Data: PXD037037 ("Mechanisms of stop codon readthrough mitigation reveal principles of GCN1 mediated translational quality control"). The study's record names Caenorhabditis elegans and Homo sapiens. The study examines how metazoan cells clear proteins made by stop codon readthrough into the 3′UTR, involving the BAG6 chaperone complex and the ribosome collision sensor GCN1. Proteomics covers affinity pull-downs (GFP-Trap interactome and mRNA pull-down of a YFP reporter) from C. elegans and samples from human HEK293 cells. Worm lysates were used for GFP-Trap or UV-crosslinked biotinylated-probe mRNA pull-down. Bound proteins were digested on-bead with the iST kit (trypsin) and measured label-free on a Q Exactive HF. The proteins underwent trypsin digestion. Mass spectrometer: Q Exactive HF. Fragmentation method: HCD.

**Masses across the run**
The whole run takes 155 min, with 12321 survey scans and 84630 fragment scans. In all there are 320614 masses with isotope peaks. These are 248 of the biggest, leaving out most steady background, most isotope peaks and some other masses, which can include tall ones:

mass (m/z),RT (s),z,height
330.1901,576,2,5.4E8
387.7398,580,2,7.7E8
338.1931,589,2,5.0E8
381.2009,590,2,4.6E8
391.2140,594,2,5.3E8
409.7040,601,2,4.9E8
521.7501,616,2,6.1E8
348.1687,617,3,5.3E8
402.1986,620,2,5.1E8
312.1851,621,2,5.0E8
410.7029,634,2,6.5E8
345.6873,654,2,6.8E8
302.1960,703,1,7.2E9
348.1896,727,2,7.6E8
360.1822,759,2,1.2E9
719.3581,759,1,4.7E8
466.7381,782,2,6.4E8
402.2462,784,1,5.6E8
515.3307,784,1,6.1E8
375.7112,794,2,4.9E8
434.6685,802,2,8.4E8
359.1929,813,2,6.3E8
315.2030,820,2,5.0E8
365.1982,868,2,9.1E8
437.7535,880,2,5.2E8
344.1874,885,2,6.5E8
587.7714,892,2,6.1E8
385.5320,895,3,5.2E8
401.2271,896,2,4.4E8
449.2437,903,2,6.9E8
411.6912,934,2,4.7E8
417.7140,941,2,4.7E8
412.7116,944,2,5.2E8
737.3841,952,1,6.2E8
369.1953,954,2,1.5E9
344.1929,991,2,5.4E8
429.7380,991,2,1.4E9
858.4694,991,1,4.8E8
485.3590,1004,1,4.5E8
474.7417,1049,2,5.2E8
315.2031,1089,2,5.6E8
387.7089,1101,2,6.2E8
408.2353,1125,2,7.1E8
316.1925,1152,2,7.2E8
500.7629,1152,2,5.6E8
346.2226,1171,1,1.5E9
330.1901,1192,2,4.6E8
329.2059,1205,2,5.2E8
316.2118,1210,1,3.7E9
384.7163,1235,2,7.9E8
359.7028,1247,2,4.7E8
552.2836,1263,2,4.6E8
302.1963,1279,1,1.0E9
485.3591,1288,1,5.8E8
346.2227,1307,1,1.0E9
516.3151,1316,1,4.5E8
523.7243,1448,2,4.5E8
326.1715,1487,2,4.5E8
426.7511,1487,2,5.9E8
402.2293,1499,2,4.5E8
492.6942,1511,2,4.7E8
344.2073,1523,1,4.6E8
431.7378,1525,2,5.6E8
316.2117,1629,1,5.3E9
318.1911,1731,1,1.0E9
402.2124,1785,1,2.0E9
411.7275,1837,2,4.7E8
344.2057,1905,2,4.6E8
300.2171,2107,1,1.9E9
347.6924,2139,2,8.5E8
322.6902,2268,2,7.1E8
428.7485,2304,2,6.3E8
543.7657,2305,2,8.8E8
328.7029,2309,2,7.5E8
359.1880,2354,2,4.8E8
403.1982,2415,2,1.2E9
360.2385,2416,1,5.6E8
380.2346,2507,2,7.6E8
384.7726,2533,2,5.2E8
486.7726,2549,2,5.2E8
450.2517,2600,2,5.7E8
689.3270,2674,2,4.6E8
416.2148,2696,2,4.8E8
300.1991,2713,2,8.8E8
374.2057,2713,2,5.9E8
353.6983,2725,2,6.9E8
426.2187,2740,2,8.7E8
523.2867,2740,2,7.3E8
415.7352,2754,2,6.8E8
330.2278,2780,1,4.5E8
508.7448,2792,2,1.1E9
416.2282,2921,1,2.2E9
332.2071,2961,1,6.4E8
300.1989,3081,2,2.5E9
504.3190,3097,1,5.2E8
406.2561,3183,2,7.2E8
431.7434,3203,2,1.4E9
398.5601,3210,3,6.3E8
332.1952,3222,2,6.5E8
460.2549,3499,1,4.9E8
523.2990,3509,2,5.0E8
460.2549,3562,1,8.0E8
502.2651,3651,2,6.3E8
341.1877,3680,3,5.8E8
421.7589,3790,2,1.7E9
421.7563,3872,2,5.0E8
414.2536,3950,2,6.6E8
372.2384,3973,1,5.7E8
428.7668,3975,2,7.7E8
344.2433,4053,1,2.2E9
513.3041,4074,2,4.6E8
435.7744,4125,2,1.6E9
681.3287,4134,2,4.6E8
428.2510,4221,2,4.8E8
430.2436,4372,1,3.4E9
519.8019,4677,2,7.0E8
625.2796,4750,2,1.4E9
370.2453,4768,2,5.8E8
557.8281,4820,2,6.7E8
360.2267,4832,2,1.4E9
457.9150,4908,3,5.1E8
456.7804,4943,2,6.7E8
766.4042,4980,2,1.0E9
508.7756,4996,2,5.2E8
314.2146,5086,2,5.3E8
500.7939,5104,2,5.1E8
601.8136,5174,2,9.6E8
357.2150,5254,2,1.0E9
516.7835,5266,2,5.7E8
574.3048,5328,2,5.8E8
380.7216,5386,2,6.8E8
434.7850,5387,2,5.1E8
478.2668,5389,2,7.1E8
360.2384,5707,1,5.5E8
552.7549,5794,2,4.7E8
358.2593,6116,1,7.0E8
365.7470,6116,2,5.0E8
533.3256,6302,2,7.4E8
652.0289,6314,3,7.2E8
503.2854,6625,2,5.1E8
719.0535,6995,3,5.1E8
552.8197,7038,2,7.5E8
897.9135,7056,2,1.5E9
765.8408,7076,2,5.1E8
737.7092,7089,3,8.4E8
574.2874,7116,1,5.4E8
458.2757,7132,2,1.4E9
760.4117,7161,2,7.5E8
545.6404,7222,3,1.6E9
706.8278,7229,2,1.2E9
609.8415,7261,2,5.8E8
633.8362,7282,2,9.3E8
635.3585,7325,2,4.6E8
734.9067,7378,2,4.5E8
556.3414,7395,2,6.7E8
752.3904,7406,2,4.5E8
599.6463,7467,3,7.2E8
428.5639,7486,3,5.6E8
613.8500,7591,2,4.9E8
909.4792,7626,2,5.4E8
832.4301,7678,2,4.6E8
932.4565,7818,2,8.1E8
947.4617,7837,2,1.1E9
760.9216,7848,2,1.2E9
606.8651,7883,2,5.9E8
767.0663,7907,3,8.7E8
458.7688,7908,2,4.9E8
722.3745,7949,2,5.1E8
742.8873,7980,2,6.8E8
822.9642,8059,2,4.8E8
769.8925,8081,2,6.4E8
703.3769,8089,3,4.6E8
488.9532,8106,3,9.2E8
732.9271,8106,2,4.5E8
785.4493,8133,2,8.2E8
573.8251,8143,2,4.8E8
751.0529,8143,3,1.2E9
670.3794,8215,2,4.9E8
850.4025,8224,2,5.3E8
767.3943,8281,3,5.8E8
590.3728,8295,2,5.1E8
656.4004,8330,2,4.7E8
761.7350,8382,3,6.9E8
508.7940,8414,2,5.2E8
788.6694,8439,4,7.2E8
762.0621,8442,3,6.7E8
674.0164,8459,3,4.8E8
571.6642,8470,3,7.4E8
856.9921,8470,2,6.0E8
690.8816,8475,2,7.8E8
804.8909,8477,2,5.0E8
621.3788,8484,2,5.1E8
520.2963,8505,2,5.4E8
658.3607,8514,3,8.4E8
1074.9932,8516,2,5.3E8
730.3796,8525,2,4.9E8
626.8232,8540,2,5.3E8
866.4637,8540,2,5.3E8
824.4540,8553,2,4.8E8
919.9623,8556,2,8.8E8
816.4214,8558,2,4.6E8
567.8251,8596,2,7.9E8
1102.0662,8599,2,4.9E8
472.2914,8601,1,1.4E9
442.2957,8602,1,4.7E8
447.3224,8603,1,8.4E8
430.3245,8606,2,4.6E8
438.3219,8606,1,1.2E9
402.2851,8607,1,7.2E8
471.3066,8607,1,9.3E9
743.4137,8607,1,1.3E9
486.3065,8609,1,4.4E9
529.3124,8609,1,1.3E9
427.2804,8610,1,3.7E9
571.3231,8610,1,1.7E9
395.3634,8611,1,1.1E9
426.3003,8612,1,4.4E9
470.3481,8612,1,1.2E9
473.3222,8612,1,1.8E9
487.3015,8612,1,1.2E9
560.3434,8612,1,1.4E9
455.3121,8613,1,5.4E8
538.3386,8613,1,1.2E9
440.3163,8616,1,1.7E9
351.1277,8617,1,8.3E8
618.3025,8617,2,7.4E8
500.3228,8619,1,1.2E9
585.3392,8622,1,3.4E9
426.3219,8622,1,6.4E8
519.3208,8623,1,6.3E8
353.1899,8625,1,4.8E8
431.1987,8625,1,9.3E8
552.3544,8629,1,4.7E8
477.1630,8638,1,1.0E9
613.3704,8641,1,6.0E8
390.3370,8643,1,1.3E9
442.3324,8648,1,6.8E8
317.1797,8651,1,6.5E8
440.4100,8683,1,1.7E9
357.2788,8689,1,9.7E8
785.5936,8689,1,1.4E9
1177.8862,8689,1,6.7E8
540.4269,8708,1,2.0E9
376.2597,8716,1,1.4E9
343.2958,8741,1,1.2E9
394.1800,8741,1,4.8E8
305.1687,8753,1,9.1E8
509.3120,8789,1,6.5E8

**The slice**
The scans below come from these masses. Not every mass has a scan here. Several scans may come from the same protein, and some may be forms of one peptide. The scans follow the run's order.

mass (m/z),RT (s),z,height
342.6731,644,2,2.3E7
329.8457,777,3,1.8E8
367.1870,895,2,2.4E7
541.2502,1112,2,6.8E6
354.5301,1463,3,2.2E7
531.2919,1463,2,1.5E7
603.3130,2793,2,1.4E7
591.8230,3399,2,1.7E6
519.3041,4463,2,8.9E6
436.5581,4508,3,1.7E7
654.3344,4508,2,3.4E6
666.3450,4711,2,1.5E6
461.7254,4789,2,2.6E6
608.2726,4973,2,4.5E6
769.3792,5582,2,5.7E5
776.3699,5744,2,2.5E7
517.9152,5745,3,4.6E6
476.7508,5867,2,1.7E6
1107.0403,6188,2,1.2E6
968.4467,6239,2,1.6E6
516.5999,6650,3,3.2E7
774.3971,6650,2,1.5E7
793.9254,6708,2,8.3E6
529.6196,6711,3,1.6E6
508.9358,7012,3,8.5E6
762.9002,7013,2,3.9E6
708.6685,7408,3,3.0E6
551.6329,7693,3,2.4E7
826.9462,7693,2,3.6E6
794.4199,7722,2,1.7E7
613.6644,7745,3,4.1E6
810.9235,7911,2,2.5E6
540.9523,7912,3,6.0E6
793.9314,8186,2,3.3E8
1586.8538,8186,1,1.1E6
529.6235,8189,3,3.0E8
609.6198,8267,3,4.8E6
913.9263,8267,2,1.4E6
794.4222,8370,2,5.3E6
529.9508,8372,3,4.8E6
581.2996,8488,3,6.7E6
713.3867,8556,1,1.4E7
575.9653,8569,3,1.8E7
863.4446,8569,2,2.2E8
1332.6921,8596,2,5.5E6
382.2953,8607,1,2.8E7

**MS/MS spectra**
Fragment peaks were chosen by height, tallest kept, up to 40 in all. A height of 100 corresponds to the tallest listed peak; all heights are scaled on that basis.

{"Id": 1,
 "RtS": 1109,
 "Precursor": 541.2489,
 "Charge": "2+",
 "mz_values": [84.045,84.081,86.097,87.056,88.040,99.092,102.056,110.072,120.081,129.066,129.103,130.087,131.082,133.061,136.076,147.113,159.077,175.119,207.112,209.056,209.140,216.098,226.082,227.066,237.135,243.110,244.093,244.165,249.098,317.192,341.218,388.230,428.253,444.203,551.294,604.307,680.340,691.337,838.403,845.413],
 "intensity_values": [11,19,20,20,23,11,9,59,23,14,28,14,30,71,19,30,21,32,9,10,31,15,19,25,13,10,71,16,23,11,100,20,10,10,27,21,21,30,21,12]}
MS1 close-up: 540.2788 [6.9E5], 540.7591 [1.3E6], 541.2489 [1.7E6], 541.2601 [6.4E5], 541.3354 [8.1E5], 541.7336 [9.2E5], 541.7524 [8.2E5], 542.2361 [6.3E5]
Matched peaks: {"244.093": "b(2)", "147.113": "y(1)", "691.337": "y(7)", "129.103": "y(1)-H2O", "227.066": "b(2)-NH3", "120.081": "Imm-F", "88.040": "a(1)", "838.403": "y(8)", "604.307": "y(6)", "87.056": "Imm-N", "226.082": "b(2)-H2O", "84.081": "Imm-K-NH3", "216.098": "a(2)", "130.087": "y(1)-NH3", "84.045": "Imm-Q-NH3", "243.110": "int(GAN)"}
Best match: DQFSGANNTK - 90%
From: Thioredoxin (trx-4, Q9TXY8)
Further peaks fit a co-eluting peptide: SANQEYAAAR [z=2] - b(2) 159.077, y(1) 175.119, y(3) 317.192, y(4) 388.230, y(5) 551.294, y(6) 680.340

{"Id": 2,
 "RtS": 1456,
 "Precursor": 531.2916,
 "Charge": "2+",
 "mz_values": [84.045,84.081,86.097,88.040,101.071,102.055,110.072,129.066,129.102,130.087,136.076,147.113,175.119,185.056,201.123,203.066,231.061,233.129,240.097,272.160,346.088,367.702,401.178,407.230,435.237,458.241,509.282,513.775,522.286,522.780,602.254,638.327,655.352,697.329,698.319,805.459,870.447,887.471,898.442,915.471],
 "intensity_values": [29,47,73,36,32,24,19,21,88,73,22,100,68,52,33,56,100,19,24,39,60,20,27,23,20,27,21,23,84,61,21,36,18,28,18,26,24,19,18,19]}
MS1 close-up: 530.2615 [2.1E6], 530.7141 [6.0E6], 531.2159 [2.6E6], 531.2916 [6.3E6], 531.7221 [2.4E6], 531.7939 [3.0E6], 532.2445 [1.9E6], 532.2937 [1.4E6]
Matched peaks: {"147.113": "y(1)", "129.102": "y(1)-H2O", "522.286": "prec-H2O^2", "86.097": "Imm-L/I", "130.087": "y(1)-NH3", "522.780": "prec-NH3^2", "84.081": "Imm-K-NH3", "638.327": "b(5)-NH3", "101.071": "a(1)", "84.045": "Imm-E-H2O", "458.241": "b(7)^2", "805.459": "y(6)", "240.097": "b(2)-NH3", "102.055": "Imm-E", "407.230": "y(3)", "136.076": "Imm-Y", "509.282": "b(4)-NH3", "367.702": "b(6)-H2O^2", "915.471": "b(7)", "887.471": "a(7)", "655.352": "b(5)", "898.442": "b(7)-NH3"}
Best match: QQLREPYK - 85%
From: Annexin (nex-1, G5EEA8)

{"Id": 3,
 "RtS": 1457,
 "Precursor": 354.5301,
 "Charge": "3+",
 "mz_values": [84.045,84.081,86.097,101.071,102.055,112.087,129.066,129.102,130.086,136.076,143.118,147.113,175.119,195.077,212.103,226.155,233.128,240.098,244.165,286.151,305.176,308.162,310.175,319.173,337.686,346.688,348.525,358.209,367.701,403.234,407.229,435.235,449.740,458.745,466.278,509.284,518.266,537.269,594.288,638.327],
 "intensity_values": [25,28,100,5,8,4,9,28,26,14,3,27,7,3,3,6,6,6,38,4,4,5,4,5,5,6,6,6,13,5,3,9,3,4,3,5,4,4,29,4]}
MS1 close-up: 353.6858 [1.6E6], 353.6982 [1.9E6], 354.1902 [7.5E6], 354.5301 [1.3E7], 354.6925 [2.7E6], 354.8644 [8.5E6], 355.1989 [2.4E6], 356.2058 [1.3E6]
Matched peaks: {"86.097": "Imm-L/I", "84.081": "Imm-K-NH3", "129.102": "y(1)-H2O", "147.113": "y(1)", "130.086": "y(1)-NH3", "84.045": "Imm-E-H2O", "136.076": "Imm-Y", "367.701": "b(6)-H2O^2", "102.055": "Imm-E", "346.688": "y(5)^2", "348.525": "prec-H2O^3", "240.098": "b(2)-NH3", "319.173": "b(5)-H2O^2", "509.284": "b(4)-NH3", "403.234": "y(6)^2", "337.686": "y(5)-H2O^2", "101.071": "a(1)", "112.087": "Imm-R-NH3", "286.151": "int(RE)", "518.266": "y(4)-H2O", "458.745": "y(7)-NH3^2", "310.175": "y(2)", "638.327": "b(5)-NH3", "407.229": "y(3)"}
Best match: QQLREPYK - 99%
From: Annexin (nex-1, G5EEA8)

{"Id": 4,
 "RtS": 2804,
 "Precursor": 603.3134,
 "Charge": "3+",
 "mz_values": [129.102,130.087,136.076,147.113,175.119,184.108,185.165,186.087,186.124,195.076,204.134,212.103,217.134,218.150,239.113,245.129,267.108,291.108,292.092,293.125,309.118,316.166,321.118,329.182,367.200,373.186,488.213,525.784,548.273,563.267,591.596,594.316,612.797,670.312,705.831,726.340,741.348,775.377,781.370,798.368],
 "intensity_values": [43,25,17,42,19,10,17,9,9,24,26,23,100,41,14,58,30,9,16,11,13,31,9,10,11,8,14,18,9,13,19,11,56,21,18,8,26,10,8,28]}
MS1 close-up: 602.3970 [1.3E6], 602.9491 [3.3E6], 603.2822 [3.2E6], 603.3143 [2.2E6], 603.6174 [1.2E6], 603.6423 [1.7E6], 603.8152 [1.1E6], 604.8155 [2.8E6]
Matched peaks: nothing assigned
Best match: unidentified

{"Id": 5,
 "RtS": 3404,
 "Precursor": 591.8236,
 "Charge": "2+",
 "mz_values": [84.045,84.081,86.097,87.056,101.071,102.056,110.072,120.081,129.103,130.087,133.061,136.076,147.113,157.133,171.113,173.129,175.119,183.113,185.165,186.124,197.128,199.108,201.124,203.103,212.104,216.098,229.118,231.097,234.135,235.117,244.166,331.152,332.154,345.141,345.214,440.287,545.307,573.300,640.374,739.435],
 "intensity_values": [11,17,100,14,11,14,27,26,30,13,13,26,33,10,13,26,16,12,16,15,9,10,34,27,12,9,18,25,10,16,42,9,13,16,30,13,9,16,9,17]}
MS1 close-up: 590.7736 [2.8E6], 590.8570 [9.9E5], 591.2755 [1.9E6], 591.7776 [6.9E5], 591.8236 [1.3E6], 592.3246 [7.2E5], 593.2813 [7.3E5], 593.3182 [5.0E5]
Matched peaks: {"244.166": "y(2)", "147.113": "y(1)", "129.103": "y(1)-H2O", "203.103": "a(2)", "231.097": "b(2)", "739.435": "y(7)", "84.081": "Imm-K-NH3", "345.141": "b(3)", "102.056": "Imm-E", "87.056": "Imm-N", "440.287": "y(4)", "130.087": "y(1)-NH3", "84.045": "Imm-E-H2O"}
Best match: TENVVAEPVPK - 99%
From: Lon protease homolog, mitochondrial (lonp-1, O44952)

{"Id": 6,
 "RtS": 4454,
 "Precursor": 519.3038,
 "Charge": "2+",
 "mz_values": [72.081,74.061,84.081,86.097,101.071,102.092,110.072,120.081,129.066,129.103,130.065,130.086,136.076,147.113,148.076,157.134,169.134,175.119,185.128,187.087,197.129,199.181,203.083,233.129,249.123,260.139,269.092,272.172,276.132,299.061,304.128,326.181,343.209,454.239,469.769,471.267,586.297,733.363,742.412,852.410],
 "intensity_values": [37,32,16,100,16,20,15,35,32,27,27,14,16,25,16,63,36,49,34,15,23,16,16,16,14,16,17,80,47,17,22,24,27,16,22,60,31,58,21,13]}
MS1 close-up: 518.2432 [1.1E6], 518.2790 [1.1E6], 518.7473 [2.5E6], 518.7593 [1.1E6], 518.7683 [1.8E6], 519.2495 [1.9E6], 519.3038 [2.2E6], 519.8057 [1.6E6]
Matched peaks: {"86.097": "Imm-L/I", "72.081": "Imm-V", "169.134": "a(2)", "129.103": "y(1)-H2O", "147.113": "y(1)", "197.129": "b(2)", "469.769": "y(9)^2", "742.412": "y(7)", "84.081": "Imm-K-NH3", "130.086": "y(1)-NH3"}
Best match: VPVGNPLVDK - 90%
From: PDZ GRASP-type domain-containing protein (CELE_Y42H9AR.1, Q9N3Y1)

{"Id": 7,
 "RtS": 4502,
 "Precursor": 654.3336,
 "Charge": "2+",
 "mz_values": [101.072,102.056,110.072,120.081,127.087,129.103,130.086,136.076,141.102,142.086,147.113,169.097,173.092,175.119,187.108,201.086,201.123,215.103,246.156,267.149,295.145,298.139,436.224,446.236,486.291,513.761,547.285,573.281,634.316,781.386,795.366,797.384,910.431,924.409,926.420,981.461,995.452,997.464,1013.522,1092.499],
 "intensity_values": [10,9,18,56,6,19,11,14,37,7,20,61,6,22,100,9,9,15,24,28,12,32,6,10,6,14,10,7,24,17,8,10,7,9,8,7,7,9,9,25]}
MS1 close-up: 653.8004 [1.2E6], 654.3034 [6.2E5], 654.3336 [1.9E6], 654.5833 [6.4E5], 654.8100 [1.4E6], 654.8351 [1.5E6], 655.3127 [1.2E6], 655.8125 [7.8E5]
Matched peaks: {"120.081": "Imm-F", "267.149": "a(2)", "147.113": "y(1)", "129.103": "y(1)-H2O", "110.072": "Imm-H", "295.145": "b(2)", "130.086": "y(1)-NH3", "101.072": "Imm-Q", "1013.522": "y(9)", "573.281": "y(5)", "436.224": "y(4)"}
Best match: FFAQQLHASMK - 90%
From: Annexin (nex-1, G5EEA8)

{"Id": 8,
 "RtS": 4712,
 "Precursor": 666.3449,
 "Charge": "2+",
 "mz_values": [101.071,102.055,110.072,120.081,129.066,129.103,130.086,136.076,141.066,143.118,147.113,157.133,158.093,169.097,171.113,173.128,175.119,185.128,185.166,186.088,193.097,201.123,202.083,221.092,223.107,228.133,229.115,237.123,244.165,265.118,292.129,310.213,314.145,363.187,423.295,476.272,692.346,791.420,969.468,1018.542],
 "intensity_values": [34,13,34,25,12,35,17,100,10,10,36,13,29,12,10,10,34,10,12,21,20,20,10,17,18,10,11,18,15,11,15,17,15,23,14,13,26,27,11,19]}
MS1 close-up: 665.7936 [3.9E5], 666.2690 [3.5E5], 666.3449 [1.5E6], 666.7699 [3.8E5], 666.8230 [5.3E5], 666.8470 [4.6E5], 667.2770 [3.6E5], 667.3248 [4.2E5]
Matched peaks: {"147.113": "y(1)", "129.103": "y(1)-H2O", "101.071": "Imm-Q", "158.093": "a(2)", "791.420": "y(7)", "692.346": "y(6)", "363.187": "y(3)", "186.088": "b(2)", "1018.542": "y(9)", "130.086": "y(1)-NH3", "314.145": "b(3)", "102.055": "Imm-E", "476.272": "y(4)"}
Best match: NAQNLVTDISEK - 99%
From: Mitochondrial import inner membrane translocase subunit tim-13 (tin-13, O45319)

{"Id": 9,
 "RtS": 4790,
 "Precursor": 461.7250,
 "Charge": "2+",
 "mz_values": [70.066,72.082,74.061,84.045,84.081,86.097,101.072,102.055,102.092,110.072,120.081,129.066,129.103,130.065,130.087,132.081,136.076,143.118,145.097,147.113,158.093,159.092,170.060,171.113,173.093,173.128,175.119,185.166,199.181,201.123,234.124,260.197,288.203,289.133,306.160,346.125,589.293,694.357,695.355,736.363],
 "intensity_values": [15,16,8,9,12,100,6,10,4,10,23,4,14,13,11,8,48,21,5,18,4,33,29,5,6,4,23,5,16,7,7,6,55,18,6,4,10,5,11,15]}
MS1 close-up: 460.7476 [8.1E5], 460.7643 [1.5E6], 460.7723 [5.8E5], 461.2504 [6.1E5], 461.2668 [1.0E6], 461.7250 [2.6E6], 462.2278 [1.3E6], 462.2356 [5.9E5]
Matched peaks: {"86.097": "Imm-L/I", "288.203": "y(2)", "159.092": "Imm-W", "175.119": "y(1)", "120.081": "Imm-F", "736.363": "y(6)", "589.293": "y(5)", "102.055": "Imm-E", "84.045": "Imm-E-H2O", "306.160": "a(2)", "158.093": "y(1)-NH3"}
Best match: WFEGDIR - 80%
From: Phosphatidylcholine:ceramide cholinephosphotransferase 1 (sms-1, Q9U3D4), if the peptide is right

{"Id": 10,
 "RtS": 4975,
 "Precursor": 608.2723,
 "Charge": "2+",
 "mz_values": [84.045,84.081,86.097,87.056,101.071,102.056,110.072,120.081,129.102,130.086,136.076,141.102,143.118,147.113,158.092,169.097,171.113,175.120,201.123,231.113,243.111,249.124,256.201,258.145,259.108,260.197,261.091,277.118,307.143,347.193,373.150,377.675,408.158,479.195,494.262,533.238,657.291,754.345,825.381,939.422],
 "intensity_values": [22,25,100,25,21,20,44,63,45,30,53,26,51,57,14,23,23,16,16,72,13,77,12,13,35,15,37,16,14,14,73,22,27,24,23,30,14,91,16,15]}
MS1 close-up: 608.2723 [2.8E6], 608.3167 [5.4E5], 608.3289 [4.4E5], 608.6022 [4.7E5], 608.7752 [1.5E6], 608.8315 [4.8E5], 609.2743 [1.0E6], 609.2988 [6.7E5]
Matched peaks: {"754.345": "y(6)", "249.124": "a(2)", "373.150": "b(3)-H2O", "120.081": "Imm-F", "147.113": "y(1)", "129.102": "y(1)-H2O", "261.091": "int(PM[+31.9898])", "259.108": "b(2)-H2O", "130.086": "y(1)-NH3", "408.158": "int(PM[+31.9898]F)", "141.102": "int(AP-CO)", "84.081": "Imm-K-NH3", "87.056": "Imm-N", "479.195": "int(APM[+31.9898]F)", "169.097": "int(AP)", "494.262": "y(4)", "84.045": "Imm-E-H2O", "377.675": "y(6)^2", "102.056": "a(1)", "277.118": "b(2)", "825.381": "y(7)", "939.422": "y(8)", "657.291": "y(5)", "347.193": "y(3)", "258.145": "y(2)-H2O"}
Best match: EFNAPM[+31.9898]FAEK - 90%
From: Annexin (nex-1, G5EEA8)

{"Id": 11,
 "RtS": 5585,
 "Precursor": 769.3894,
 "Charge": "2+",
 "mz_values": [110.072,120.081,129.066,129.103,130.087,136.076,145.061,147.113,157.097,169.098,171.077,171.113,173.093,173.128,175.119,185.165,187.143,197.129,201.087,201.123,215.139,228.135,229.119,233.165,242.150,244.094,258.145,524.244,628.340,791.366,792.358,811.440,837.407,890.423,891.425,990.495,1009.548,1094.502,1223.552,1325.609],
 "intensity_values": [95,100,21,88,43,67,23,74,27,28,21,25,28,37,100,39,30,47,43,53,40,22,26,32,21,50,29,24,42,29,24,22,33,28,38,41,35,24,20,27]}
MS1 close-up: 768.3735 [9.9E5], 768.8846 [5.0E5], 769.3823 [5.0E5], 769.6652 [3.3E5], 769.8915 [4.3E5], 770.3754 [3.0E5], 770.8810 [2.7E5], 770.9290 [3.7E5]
Matched peaks: nothing assigned
Best match: not identified

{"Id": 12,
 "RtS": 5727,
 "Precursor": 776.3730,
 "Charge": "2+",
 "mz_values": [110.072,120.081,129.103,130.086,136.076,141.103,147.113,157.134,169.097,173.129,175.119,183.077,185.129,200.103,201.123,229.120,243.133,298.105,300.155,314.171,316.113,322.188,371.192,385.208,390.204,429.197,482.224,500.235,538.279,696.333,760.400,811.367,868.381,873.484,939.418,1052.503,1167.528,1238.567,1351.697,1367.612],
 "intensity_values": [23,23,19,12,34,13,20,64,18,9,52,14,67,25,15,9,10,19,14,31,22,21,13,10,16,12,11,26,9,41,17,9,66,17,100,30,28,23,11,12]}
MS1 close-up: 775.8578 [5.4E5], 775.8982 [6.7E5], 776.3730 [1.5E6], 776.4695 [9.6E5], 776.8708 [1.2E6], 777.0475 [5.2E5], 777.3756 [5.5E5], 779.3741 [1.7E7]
Matched peaks: {"939.418": "y(9)", "185.129": "b(2)", "868.381": "y(8)", "157.134": "a(2)", "175.119": "y(1)", "696.333": "y(6)", "314.171": "b(3)", "1052.503": "y(10)", "1167.528": "y(11)", "500.235": "b(5)", "120.081": "Imm-F", "1238.567": "y(12)", "316.113": "int(EAD)", "322.188": "y(2)", "298.105": "int(EAD-H2O)", "201.123": "int(DI-CO)", "300.155": "int(ADI)", "371.192": "int(ADIA)", "429.197": "int(LEAD)", "1367.612": "y(13)", "482.224": "b(5)-H2O", "243.133": "int(LE)", "385.208": "b(4)", "229.120": "int(DI)"}
Best match: ALEADIAGDTSGEFR - 99%
From: Annexin (nex-1, G5EEA8)

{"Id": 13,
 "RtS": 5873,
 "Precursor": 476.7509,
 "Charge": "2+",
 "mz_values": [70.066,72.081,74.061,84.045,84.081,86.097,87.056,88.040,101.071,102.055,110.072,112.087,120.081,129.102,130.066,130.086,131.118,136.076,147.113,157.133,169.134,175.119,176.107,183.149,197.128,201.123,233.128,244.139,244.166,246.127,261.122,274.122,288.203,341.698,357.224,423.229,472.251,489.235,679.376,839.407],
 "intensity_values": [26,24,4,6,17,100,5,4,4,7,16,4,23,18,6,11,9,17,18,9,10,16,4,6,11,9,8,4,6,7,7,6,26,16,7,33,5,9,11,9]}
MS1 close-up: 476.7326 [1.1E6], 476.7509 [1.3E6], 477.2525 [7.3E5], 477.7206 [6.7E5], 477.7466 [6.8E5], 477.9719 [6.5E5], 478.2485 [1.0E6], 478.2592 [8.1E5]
Matched peaks: {"86.097": "Imm-L/I", "288.203": "y(2)", "136.076": "Imm-Y", "175.119": "y(1)", "679.376": "y(5)", "839.407": "y(6)", "246.127": "a(2)", "274.122": "b(2)", "88.040": "Imm-D", "112.087": "Imm-R-NH3"}
Best match: IC[+57.0215]LYDLR - 90%
From: WD_REPEATS_REGION domain-containing protein (CELE_F46C5.9, G5EFD7)

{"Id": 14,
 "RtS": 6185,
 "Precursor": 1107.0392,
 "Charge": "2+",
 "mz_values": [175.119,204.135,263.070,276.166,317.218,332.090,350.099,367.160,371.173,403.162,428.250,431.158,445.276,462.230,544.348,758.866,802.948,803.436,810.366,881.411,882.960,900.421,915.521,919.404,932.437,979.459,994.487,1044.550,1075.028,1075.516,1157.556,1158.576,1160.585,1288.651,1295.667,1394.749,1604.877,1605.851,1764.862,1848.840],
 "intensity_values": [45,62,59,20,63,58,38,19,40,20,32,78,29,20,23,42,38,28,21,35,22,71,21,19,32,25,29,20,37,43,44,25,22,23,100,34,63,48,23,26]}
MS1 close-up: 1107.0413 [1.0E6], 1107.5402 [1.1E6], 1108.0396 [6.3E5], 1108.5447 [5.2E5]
Matched peaks: {"1295.667": "y(14)", "431.158": "b(4)-H2O", "317.218": "y(3)", "1604.877": "y(17)", "204.135": "y(2)", "263.070": "b(2)", "332.090": "b(3)-H2O", "371.173": "int(C[+57.0215]PL)", "350.099": "b(3)", "802.948": "y(17)^2", "1394.749": "y(15)", "428.250": "y(4)-NH3", "445.276": "y(4)", "544.348": "y(5)", "882.960": "y(18)^2", "915.521": "y(10)", "1044.550": "y(11)"}
Best match: DM[+15.9949]SVC[+57.0215]PLVGGHEGAGSVVQIGK - 99%
From: Alcohol dehydrogenase 1 (adh-1, Q17334)

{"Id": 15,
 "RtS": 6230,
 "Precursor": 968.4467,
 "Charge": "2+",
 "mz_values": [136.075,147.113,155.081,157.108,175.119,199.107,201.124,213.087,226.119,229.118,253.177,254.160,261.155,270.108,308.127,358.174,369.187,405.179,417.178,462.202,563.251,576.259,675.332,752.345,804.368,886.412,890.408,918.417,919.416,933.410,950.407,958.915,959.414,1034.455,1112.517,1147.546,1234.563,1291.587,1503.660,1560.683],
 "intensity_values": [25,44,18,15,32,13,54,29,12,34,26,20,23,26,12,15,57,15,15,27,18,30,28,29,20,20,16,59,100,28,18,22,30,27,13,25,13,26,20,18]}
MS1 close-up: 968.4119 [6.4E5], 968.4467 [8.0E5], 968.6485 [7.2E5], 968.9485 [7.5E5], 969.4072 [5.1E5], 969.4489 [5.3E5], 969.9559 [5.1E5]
Matched peaks: {"201.124": "a(2)", "147.113": "y(1)", "229.118": "b(2)", "576.259": "y(5)", "752.345": "y(14)^2", "213.087": "int(PD)", "933.410": "y(8)", "675.332": "y(6)", "1034.455": "y(9)", "270.108": "int(GPD)", "1291.587": "y(12)", "1147.546": "y(10)", "261.155": "y(2)", "804.368": "y(7)", "1503.660": "y(14)", "1560.683": "y(15)", "155.081": "int(GP)", "358.174": "b(3)-H2O", "417.178": "int(FGPD)", "1234.563": "y(11)"}
Best match: EVFGPDGSLTEEVGEENK - 99%
From: PH domain-containing protein (obr-3, Q8MPR9)

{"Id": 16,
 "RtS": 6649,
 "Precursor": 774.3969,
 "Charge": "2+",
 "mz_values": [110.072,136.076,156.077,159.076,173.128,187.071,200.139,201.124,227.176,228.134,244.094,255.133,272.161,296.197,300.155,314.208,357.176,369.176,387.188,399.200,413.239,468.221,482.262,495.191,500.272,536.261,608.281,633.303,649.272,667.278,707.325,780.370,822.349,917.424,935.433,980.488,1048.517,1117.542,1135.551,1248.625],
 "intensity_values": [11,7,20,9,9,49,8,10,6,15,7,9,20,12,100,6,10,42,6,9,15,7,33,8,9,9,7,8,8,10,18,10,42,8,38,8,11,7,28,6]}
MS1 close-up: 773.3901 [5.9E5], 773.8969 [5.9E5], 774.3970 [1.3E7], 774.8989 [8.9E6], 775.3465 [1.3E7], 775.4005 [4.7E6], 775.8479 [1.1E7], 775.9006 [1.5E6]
Matched peaks: {"300.155": "b(3)", "187.071": "b(2)", "822.349": "y(8)", "935.433": "y(9)", "482.262": "b(5)-H2O", "1135.551": "y(11)", "156.077": "y(1)", "272.161": "a(3)", "707.325": "y(7)", "413.239": "b(4)", "296.197": "int(LLS-H2O)", "110.072": "Imm-H", "1048.517": "y(10)", "201.124": "int(LS)", "536.261": "y(5)", "500.272": "b(5)", "173.128": "int(LS-CO)", "159.076": "a(2)", "399.200": "y(4)", "917.424": "y(9)-H2O", "468.221": "y(9)^2", "1117.542": "y(11)-H2O", "227.176": "int(LL)", "1248.625": "y(12)", "314.208": "int(LLS)"}
Best match: DALLSIIN[+0.9840]GNHATAH - 99%
From: Annexin (nex-1, G5EEA8)

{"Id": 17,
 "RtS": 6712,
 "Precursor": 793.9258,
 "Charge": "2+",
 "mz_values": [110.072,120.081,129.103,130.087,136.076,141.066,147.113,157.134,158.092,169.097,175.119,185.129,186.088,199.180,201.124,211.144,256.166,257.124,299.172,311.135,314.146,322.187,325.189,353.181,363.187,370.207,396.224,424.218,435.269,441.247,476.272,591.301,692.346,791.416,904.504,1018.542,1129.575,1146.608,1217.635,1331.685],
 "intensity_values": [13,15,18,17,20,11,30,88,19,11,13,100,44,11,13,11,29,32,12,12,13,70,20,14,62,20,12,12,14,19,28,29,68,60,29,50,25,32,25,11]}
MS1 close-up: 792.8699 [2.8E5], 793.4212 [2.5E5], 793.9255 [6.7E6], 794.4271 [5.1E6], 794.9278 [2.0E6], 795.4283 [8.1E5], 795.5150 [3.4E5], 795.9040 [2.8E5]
Against scan 8, this peptide measures about 255.16 Da heavier. The peaks in common include scan 8's y(1), y(3), y(4), y(6), y(7) and y(9). Shifted by that mass: that scan's b(2) to 441.247 (b(5) here).
Matched peaks: {"185.129": "b(2)", "157.134": "a(2)", "692.346": "y(6)", "363.187": "y(3)", "791.416": "y(7)", "1018.542": "y(9)", "186.088": "int(AN)", "257.124": "int(ANA)", "1146.608": "y(10)", "147.113": "y(1)", "591.301": "y(5)", "904.504": "y(8)", "256.166": "b(3)", "476.272": "y(4)", "1217.635": "y(11)", "1129.575": "y(10)-NH3", "370.207": "b(4)", "441.247": "b(5)", "158.092": "int(AN-CO)", "129.103": "y(1)-H2O", "130.087": "y(1)-NH3", "353.181": "b(4)-NH3", "201.124": "int(VT)", "314.146": "int(NAQ)", "424.218": "b(5)-NH3", "299.172": "int(LAN)", "1331.685": "y(12)"}
Best match: ALANAQNLVTDISEK - 99%
From: Mitochondrial import inner membrane translocase subunit tim-13 (tin-13, O45319)

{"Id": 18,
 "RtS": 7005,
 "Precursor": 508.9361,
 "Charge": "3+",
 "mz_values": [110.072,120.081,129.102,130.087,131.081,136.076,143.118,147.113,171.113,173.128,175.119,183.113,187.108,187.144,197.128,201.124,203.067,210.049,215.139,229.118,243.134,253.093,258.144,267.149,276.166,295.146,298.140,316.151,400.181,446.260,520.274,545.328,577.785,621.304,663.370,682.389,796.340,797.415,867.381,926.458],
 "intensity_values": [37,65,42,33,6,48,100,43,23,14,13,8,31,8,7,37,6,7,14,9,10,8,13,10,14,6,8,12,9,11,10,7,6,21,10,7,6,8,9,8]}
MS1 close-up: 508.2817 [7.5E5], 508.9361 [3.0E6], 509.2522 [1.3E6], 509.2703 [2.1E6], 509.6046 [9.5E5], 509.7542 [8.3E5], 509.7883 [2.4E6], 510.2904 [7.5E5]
Matched peaks: {"143.118": "a(2)", "147.113": "y(1)", "129.102": "y(1)-H2O", "201.124": "int(IS)", "110.072": "Imm-H", "130.087": "y(1)-NH3", "171.113": "b(2)", "621.304": "y(11)^2", "173.128": "int(IS-CO)", "215.139": "int(LE-CO)", "258.144": "y(2)-H2O", "316.151": "int(ISD)", "446.260": "y(4)", "520.274": "y(9)^2", "243.134": "int(LE)", "229.118": "int(DL)", "183.113": "int(IS-H2O)", "926.458": "y(8)", "253.093": "int(DH)", "298.140": "int(ISD-H2O)", "797.415": "y(7)", "545.328": "y(5)", "682.389": "y(6)", "203.067": "int(SD)", "577.785": "y(10)^2"}
Best match: GIISDLEDHVAVEK - 99%
From: protein-synthesizing GTPase (tufm-2, G5EDF5)

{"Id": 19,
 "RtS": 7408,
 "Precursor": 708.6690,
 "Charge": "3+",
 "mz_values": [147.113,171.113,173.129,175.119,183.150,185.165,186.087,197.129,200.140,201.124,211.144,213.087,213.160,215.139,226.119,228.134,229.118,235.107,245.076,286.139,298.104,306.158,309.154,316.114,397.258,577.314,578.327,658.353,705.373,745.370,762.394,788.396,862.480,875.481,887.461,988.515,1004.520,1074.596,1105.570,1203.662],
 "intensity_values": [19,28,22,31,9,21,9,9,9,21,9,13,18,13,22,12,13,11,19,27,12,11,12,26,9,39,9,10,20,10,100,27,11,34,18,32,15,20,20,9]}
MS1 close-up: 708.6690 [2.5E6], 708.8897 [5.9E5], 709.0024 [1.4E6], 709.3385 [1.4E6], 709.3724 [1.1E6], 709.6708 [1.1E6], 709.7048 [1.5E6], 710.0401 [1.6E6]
Matched peaks: {"762.394": "y(7)", "577.314": "y(5)", "875.481": "y(8)", "175.119": "y(1)", "171.113": "b(2)", "286.139": "b(3)", "226.119": "int(PQ)", "201.124": "int(LD-CO)", "1105.570": "y(10)", "705.373": "y(6)", "1004.520": "y(9)", "229.118": "int(LD)", "215.139": "int(TI)", "306.158": "y(2)", "745.370": "y(7)-NH3", "186.087": "int(GQ)", "197.129": "int(TI-H2O)"}
Best match: GLDFC[+57.0215]NSPQTEIGQGTIMR - 99%
From: UPAR/Ly6 domain-containing protein (CELE_F55B11.4, O17890)
Further peaks fit a co-eluting peptide: EDALTVFEDHIK [z=2] - y(1) 147.113, b(2) 245.076, b(3) 316.114, y(3) 397.258, y(6) 788.396, y(7) 887.461, y(8) 988.515

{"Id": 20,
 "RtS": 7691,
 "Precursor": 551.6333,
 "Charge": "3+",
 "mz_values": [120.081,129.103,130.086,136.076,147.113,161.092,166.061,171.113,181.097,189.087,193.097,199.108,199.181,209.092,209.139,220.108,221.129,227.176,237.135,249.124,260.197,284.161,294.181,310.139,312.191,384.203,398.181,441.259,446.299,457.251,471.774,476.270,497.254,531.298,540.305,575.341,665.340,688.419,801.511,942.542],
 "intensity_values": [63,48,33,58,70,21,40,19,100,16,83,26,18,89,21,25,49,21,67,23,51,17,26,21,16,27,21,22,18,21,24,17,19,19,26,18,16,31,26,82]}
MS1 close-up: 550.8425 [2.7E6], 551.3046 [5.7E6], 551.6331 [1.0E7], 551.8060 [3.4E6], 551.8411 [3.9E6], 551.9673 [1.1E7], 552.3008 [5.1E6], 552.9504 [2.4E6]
Matched peaks: {"209.092": "b(2)-H2O", "942.542": "y(8)", "147.113": "y(1)", "120.081": "Imm-F", "260.197": "y(2)", "129.103": "y(1)-H2O", "130.086": "y(1)-NH3", "384.203": "int(FVH)", "540.305": "y(9)^2", "199.108": "a(2)", "471.774": "y(8)^2", "398.181": "int(PWN)", "310.139": "b(3)-H2O", "497.254": "int(PWNV)", "531.298": "y(9)-H2O^2", "446.299": "y(4)", "476.270": "y(12)^3"}
Best match: EPTFVHPWNVSVLK - 90%
From: WD_REPEATS_REGION domain-containing protein (CELE_F46C5.9, G5EFD7)

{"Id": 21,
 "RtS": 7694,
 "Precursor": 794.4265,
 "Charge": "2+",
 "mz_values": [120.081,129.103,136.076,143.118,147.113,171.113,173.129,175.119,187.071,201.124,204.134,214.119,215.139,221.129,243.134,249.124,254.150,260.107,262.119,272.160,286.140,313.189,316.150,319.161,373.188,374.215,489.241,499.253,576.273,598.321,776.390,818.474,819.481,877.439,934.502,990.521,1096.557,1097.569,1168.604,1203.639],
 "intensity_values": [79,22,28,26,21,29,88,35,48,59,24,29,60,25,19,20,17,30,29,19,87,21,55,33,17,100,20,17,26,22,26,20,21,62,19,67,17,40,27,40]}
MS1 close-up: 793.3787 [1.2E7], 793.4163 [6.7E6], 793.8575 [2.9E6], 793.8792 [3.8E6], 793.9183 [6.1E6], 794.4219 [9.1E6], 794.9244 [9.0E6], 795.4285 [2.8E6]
Matched peaks: {"374.215": "y(3)", "286.140": "b(3)", "990.521": "y(9)", "877.439": "y(8)", "316.150": "int(ISN[+0.9840])", "187.071": "b(2)", "1203.639": "y(11)", "175.119": "y(1)", "576.273": "y(5)", "776.390": "y(7)", "598.321": "b(6)", "313.189": "int(VVN)", "489.241": "y(4)", "499.253": "b(5)"}
Best match: DAVVNVITSISN[+0.9840]AQR - 90%
From: Annexin (nex-1, G5EEA8)

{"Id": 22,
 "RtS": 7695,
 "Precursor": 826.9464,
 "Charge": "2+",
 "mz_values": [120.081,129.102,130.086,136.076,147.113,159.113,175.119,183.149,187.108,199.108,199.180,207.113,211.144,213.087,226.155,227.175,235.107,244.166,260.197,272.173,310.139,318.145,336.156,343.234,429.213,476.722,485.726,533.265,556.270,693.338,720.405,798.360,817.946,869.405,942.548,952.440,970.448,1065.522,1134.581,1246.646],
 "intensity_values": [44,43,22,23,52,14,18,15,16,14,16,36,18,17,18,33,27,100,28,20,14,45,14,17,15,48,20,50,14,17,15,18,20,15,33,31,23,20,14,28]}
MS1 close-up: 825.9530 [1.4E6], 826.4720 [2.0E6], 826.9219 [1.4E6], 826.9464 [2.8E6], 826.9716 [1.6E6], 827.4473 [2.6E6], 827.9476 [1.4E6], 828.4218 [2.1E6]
Same neutral mass as scan 20, in a different charge state and at about the same time. Shared peaks include that scan's y(1), y(2) and y(8).
Matched peaks: {"147.113": "y(1)", "120.081": "Imm-F", "129.102": "y(1)-H2O", "942.548": "y(8)", "260.197": "y(2)", "130.086": "y(1)-NH3", "817.946": "prec-H2O^2", "693.338": "b(6)-H2O", "310.139": "b(3)-H2O", "199.108": "a(2)", "556.270": "b(5)-H2O"}
Best match: EPTFVHPWNVSVLK - 60%
From: WD_REPEATS_REGION domain-containing protein (CELE_F46C5.9, G5EFD7), if the peptide is right

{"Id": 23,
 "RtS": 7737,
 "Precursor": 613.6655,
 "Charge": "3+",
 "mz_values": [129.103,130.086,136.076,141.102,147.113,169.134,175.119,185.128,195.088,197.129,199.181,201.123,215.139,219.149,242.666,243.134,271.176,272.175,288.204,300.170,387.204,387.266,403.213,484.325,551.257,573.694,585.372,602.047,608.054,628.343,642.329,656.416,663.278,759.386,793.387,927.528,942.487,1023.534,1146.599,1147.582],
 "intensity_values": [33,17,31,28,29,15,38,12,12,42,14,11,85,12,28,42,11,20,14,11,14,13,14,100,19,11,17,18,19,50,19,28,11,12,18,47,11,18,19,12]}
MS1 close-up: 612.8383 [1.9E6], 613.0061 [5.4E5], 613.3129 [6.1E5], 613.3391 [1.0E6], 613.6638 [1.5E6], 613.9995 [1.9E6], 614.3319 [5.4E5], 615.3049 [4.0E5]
Matched peaks: {"484.325": "y(4)", "215.139": "a(2)", "197.129": "int(PV)", "243.134": "b(2)", "175.119": "y(1)", "242.666": "y(4)^2", "1146.599": "y(11)", "642.329": "y(12)^2", "585.372": "y(5)", "169.134": "int(PV-CO)", "288.204": "y(2)", "195.088": "int(HG)", "201.123": "int(LS)", "271.176": "y(2)-NH3"}
Best match: ELLSLHGFNGDATPVIR - 99%
From: protein-synthesizing GTPase (tufm-2, G5EDF5)

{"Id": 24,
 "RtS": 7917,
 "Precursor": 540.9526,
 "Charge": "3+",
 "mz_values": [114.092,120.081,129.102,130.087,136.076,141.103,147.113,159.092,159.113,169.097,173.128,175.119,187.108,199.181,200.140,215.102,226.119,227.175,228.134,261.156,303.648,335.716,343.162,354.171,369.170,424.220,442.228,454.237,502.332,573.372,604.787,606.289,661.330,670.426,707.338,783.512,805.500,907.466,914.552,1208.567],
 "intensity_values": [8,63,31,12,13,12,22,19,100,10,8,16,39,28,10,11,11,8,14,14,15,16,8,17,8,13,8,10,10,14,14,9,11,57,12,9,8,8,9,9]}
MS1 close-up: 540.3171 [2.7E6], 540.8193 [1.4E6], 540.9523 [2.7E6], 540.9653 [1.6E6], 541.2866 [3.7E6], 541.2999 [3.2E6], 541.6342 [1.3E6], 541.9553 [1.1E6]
Matched peaks: {"159.113": "a(2)", "120.081": "Imm-F", "187.108": "b(2)", "129.102": "y(1)-H2O", "199.181": "int(IL-CO)", "147.113": "y(1)", "159.092": "Imm-W", "261.156": "y(2)", "604.787": "y(9)^2", "130.087": "y(1)-NH3", "215.102": "int(DV)", "661.330": "y(10)^2", "169.097": "b(2)-H2O", "454.237": "y(7)^2", "1208.567": "y(9)", "227.175": "int(IL)", "907.466": "y(7)"}
Best match: SVILWDVRDFENK - 99%
From: WD_REPEATS_REGION domain-containing protein (CELE_F46C5.9, G5EFD7)
Further peaks fit a co-eluting peptide: TPEELHMLPAITLR [z=3] - y(1) 175.119, y(4) 502.332, y(5) 573.372, y(6) 670.426, b(6) 707.338, y(7) 783.512, y(8) 914.552

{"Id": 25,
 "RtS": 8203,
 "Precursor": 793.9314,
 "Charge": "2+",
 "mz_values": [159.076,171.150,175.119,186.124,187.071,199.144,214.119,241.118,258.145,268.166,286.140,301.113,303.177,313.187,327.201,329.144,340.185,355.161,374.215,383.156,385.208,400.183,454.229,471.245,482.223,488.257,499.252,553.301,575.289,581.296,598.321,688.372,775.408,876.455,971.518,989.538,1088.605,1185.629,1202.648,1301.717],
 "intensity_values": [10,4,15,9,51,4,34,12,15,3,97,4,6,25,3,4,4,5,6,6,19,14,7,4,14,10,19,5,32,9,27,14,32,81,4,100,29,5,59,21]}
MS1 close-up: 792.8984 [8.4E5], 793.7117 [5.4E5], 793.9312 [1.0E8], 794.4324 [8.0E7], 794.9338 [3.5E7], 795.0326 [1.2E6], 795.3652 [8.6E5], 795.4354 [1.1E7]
Relative to scan 21, the neutral mass is about 0.99 Da lighter. The peaks in common include scan 21's b(2), b(3), b(5), b(6), y(1) and y(3). Shifted by that mass: that scan's y(4) to 488.257, y(5) to 575.289, y(7) to 775.408, y(8) to 876.455, y(9) to 989.538.
Matched peaks: {"989.538": "y(9)", "286.140": "b(3)", "876.455": "y(8)", "1202.648": "y(11)", "187.071": "b(2)", "214.119": "int(VN)", "575.289": "y(5)", "775.408": "y(7)", "1088.605": "y(10)", "598.321": "b(6)", "313.187": "int(VVN)", "1301.717": "y(12)", "385.208": "b(4)", "499.252": "b(5)", "175.119": "y(1)", "258.145": "a(3)", "482.223": "b(5)-NH3", "688.372": "y(6)", "488.257": "y(4)", "159.076": "a(2)", "186.124": "int(VN-CO)", "581.296": "b(6)-NH3", "374.215": "y(3)", "303.177": "y(2)", "1185.629": "y(11)-NH3", "171.150": "int(VV-CO)", "971.518": "y(9)-H2O", "199.144": "int(VV)", "327.201": "int(NVI)"}
Best match: DAVVNVITSISNAQR - 99%
From: Annexin (nex-1, G5EEA8)

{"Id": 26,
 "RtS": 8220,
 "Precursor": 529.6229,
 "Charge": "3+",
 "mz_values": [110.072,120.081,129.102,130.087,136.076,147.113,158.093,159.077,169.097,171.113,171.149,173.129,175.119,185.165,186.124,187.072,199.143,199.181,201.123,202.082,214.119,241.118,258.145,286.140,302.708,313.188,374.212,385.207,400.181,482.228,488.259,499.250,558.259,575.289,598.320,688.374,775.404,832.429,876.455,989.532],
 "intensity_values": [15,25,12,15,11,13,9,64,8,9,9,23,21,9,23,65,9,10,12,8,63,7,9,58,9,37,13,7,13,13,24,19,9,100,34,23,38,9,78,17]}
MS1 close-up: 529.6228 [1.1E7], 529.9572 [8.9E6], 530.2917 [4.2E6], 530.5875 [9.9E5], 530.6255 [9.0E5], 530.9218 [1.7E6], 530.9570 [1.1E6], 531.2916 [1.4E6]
Same neutral mass as scan 25, at another charge and at about the same time. The peaks in common include scan 25's y(1), y(3), y(4), y(5), y(6), y(7), y(8) and y(9).
Matched peaks: {"575.289": "y(5)", "876.455": "y(8)", "187.072": "b(2)", "159.077": "a(2)", "214.119": "int(VN)", "286.140": "b(3)", "775.404": "y(7)", "313.188": "int(VVN)", "598.320": "b(6)", "488.259": "y(4)", "173.129": "int(SI-CO)", "186.124": "int(VN-CO)", "688.374": "y(6)", "175.119": "y(1)", "499.250": "b(5)", "989.532": "y(9)", "482.228": "b(5)-NH3", "374.212": "y(3)", "201.123": "int(SI)", "258.145": "a(3)", "171.149": "int(VV-CO)", "171.113": "int(AV)", "558.259": "y(5)-NH3", "199.143": "int(VV)", "158.093": "y(1)-NH3", "202.082": "int(SN)", "385.207": "b(4)"}
Best match: DAVVNVITSISNAQR - 99%
From: Annexin (nex-1, G5EEA8)

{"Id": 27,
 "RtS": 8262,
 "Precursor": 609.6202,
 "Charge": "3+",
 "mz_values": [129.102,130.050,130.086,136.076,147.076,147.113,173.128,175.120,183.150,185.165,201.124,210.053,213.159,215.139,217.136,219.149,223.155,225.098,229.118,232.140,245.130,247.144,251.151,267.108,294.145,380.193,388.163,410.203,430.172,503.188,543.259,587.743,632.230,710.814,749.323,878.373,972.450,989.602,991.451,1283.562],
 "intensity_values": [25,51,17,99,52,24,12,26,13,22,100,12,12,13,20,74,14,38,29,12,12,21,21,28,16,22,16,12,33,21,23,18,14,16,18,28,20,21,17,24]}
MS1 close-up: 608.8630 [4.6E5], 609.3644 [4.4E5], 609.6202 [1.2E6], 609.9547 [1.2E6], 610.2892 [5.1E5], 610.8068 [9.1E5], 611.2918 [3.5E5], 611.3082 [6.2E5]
Matched peaks: {"136.076": "Imm-Y", "219.149": "a(2)", "147.076": "y(1)", "130.050": "y(1)-NH3", "430.172": "int(YEH)", "878.373": "b(7)", "1283.562": "b(10)", "543.259": "int(LYEH)", "380.193": "int(EHL)", "503.188": "int(SHYD)", "247.144": "b(2)", "749.323": "b(6)", "991.451": "b(8)", "710.814": "b(11)^2", "388.163": "int(SHY)", "294.145": "y(2)"}
Best match: FVSHYDELYEHLFQ - 99%
From: Lon protease homolog, mitochondrial (lonp-1, O44952)

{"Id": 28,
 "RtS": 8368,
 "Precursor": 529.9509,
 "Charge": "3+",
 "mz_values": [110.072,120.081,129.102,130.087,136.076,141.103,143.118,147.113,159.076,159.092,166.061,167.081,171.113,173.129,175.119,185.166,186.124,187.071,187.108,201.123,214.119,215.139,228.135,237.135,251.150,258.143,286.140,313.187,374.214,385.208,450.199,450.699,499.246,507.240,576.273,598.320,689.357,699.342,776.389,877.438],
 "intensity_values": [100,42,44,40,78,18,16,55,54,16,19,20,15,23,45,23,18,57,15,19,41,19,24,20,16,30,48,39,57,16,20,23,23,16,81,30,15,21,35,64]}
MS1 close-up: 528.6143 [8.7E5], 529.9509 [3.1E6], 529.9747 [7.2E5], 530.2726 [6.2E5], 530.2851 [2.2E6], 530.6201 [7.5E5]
Same neutral mass as scan 21, at another charge, but 11 min later. Recurring here: that scan's b(3), b(5), b(6), y(1), y(3), y(5), y(7) and y(8).
Matched peaks: {"576.273": "y(5)", "877.438": "y(8)", "187.071": "b(2)", "374.214": "y(3)", "159.076": "a(2)", "286.140": "b(3)", "175.119": "y(1)", "214.119": "int(VN)", "313.187": "int(VVN)", "776.389": "y(7)", "258.143": "a(3)", "598.320": "b(6)", "173.129": "int(SI-CO)", "499.246": "b(5)", "201.123": "int(SI)", "215.139": "int(IT)", "186.124": "int(VN-CO)", "385.208": "b(4)", "143.118": "int(AV-CO)", "689.357": "y(6)", "171.113": "int(AV)"}
Best match: DAVVNVITSISN[+0.9840]AQR - 98%
From: Annexin (nex-1, G5EEA8)

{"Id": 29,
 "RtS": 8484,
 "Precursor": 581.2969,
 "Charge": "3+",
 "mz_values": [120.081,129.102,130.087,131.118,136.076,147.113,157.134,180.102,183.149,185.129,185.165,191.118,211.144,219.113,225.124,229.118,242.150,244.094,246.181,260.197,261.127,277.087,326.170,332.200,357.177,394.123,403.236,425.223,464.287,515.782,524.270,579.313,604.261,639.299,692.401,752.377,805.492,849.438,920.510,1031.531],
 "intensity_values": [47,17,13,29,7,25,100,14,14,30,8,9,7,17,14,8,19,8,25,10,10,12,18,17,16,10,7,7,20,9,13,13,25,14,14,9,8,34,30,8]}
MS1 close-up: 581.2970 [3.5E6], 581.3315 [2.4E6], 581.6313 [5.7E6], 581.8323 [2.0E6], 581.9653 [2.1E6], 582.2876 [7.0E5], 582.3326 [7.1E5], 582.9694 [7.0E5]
Matched peaks: {"157.134": "a(2)", "120.081": "Imm-F", "849.438": "y(7)", "185.129": "b(2)", "246.181": "y(2)", "604.261": "int(PLDYD)", "147.113": "y(1)", "326.170": "int(PLD)", "219.113": "int(FA)", "332.200": "b(3)", "129.102": "y(1)-H2O", "639.299": "y(5)", "183.149": "int(PL-CO)", "130.087": "y(1)-NH3", "524.270": "y(4)", "277.087": "int(M[+15.9949]E)", "261.127": "int(LM[+15.9949])", "394.123": "int(DYD)", "191.118": "int(FA-CO)", "752.377": "y(6)", "229.118": "int(LD)", "211.144": "int(PL)", "403.236": "b(4)", "425.223": "y(7)^2", "136.076": "Imm-Y"}
Best match: AIFALM[+15.9949]ETPLDYDVK - 99%
From: Annexin (nex-1, G5EEA8)
Further peaks fit a co-eluting peptide: LQDILDGFIK [z=2] - b(2) 242.150, y(2) 260.197, b(3) 357.177, y(4) 464.287, y(5) 579.313, y(6) 692.401, y(8) 920.510

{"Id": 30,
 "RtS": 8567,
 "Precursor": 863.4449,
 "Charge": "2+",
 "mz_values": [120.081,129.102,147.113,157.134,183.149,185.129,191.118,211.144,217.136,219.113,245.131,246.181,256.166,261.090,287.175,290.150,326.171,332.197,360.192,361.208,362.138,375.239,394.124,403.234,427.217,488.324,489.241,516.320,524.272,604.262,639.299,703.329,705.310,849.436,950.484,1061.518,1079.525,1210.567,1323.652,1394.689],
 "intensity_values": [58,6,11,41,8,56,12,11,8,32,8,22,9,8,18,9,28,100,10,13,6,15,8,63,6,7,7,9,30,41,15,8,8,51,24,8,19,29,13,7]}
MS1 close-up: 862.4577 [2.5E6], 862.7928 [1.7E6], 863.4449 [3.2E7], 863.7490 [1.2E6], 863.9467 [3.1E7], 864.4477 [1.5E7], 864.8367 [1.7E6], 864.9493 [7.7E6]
Against scan 29, this peptide measures about 15.99 Da lighter. Recurring here: scan 29's b(2), b(3), b(4), y(1), y(2), y(4), y(5) and y(7).
Matched peaks: {"332.197": "b(3)", "403.234": "b(4)", "120.081": "Imm-F", "185.129": "b(2)", "849.436": "y(7)", "604.262": "int(PLDYD)", "157.134": "a(2)", "219.113": "int(FA)", "524.272": "y(4)", "1210.567": "y(10)", "326.171": "int(PLD)", "950.484": "y(8)", "246.181": "y(2)", "1079.525": "y(9)", "639.299": "y(5)", "375.239": "a(4)", "361.208": "y(3)", "1323.652": "y(11)", "191.118": "int(FA-CO)", "147.113": "y(1)", "211.144": "int(PL)", "516.320": "b(5)", "1061.518": "y(9)-H2O", "245.131": "int(LM)", "217.136": "int(LM-CO)", "261.090": "int(ME)", "183.149": "int(PL-CO)", "394.124": "int(DYD)", "703.329": "int(PLDYDV)", "1394.689": "y(12)", "488.324": "a(5)", "427.217": "int(TPLD)", "362.138": "int(MET)", "129.102": "y(1)-H2O"}
Best match: AIFALMETPLDYDVK - 99%
From: Annexin (nex-1, G5EEA8)

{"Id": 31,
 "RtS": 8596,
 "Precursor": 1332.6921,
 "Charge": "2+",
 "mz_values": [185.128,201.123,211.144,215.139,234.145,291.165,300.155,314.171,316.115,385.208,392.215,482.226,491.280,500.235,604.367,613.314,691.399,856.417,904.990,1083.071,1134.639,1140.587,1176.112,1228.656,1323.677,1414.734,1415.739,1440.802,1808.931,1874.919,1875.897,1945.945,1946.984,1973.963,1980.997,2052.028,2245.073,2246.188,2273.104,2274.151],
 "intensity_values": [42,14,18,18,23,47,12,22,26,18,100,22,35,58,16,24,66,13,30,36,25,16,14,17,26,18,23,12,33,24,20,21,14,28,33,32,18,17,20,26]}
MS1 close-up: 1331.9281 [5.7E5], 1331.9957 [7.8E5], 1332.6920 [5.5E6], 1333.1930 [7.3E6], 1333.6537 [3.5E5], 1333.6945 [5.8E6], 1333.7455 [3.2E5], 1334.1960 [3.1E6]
Against scan 12, this peptide measures about 1112.64 Da heavier. Recurring here: that scan's b(2), b(3), b(4) and b(5). Moved by the same mass: that scan's y(8) to 1980.997 (y(19) here), y(9) to 2052.028 (y(20) here).
Matched peaks: {"392.215": "y(4)", "691.399": "y(7)", "500.235": "b(5)", "291.165": "y(3)", "185.128": "b(2)", "1083.071": "y(21)^2", "491.280": "y(5)", "1980.997": "y(19)", "2052.028": "y(20)", "904.990": "y(17)^2", "1973.963": "b(19)", "316.115": "int(EAD)", "1323.677": "prec-H2O^2", "613.314": "b(6)", "1874.919": "b(18)", "234.145": "y(2)", "482.226": "b(5)-H2O", "314.171": "b(3)", "385.208": "b(4)", "604.367": "y(6)", "1140.587": "y(22)^2", "1176.112": "y(23)^2", "201.123": "int(SL)", "856.417": "b(9)", "300.155": "int(ADI)"}
Best match: ALEADIAGDTSGEFRDLLVSLVTGSK - 99%
From: Annexin (nex-1, G5EEA8)

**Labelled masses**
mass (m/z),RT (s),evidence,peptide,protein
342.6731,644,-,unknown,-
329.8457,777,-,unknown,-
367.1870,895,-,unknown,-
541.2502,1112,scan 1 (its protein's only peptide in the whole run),DQFSGANNTK,trx-4 (rests on one peptide)
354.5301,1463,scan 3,QQLREPYK,nex-1
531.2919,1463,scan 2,QQLREPYK,nex-1
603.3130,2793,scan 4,unknown,-
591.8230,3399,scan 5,TENVVAEPVPK,lonp-1
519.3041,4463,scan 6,VPVGNPLVDK,PDZ GRASP-type domain-containing protein (Q9N3Y1)
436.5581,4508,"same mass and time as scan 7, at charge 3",FFAQQLHASMK,nex-1
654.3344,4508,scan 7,FFAQQLHASMK,nex-1
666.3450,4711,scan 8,NAQNLVTDISEK,tin-13
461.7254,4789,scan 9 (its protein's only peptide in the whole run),WFEGDIR (uncertain),"sms-1, if the peptide is right (rests on one peptide)"
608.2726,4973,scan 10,EFNAPM[+31.9898]FAEK,nex-1
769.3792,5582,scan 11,unknown,-
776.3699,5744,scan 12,ALEADIAGDTSGEFR,nex-1
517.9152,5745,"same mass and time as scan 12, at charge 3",ALEADIAGDTSGEFR,nex-1
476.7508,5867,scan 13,IC[+57.0215]LYDLR,WD_REPEATS_REGION domain-containing protein (G5EFD7)
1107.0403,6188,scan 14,DM[+15.9949]SVC[+57.0215]PLVGGHEGAGSVVQIGK,adh-1
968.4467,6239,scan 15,EVFGPDGSLTEEVGEENK,obr-3
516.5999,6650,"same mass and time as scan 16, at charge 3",DALLSIIN[+0.9840]GNHATAH,nex-1
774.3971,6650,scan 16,DALLSIIN[+0.9840]GNHATAH,nex-1
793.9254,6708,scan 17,ALANAQNLVTDISEK,tin-13
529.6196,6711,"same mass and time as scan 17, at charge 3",ALANAQNLVTDISEK,tin-13
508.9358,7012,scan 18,GIISDLEDHVAVEK,tufm-2
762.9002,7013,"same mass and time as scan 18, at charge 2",GIISDLEDHVAVEK,tufm-2
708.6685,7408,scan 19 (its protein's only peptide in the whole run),GLDFC[+57.0215]NSPQTEIGQGTIMR,UPAR/Ly6 domain-containing protein (O17890) (rests on one peptide)
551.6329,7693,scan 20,EPTFVHPWNVSVLK,WD_REPEATS_REGION domain-containing protein (G5EFD7)
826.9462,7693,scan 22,EPTFVHPWNVSVLK (uncertain),"WD_REPEATS_REGION domain-containing protein (G5EFD7), if the peptide is right"
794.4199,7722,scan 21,DAVVNVITSISN[+0.9840]AQR,nex-1
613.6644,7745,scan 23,ELLSLHGFNGDATPVIR,tufm-2
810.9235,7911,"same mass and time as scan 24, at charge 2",SVILWDVRDFENK,WD_REPEATS_REGION domain-containing protein (G5EFD7)
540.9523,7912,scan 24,SVILWDVRDFENK,WD_REPEATS_REGION domain-containing protein (G5EFD7)
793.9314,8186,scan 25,DAVVNVITSISNAQR,nex-1
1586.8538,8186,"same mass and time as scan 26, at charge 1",DAVVNVITSISNAQR,nex-1
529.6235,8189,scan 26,DAVVNVITSISNAQR,nex-1
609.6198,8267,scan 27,FVSHYDELYEHLFQ,lonp-1
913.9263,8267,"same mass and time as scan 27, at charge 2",FVSHYDELYEHLFQ,lonp-1
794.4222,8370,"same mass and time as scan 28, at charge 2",DAVVNVITSISN[+0.9840]AQR,nex-1
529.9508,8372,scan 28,DAVVNVITSISN[+0.9840]AQR,nex-1
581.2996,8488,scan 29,AIFALM[+15.9949]ETPLDYDVK,nex-1
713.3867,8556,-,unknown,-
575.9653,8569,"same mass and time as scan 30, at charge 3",AIFALMETPLDYDVK,nex-1
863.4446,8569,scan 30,AIFALMETPLDYDVK,nex-1
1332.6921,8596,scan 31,ALEADIAGDTSGEFRDLLVSLVTGSK,nex-1
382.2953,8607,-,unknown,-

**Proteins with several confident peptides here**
- Scans 2, 3, 7, 10, 12, 16, 21, 25, 26, 28, 29, 30 and 31: 8 peptides of Annexin (nex-1, G5EEA8). These scans cover residues 13-22, 33-55, 77-91, 133-158, 248-258 and 308-322 of its 322 residues.
- Scans 5 and 27: 2 peptides of Lon protease homolog, mitochondrial (lonp-1, O44952). These scans cover residues 263-273 and 958-971 of its 971 residues.
- Scans 8 and 17: 2 peptides of Mitochondrial import inner membrane translocase subunit tim-13 (tin-13, O45319). These scans cover residues 30-44 of its 108 residues.
- Scans 13, 20 and 24: 3 peptides of WD_REPEATS_REGION domain-containing protein (CELE_F46C5.9, G5EFD7). These scans cover residues 75-88, 114-126 and 216-222 of its 451 residues. Scan 22 may belong here too.
- Scans 18 and 23: 2 peptides of protein-synthesizing GTPase (tufm-2, G5EDF5). These scans cover residues 188-204 and 416-429 of its 439 residues.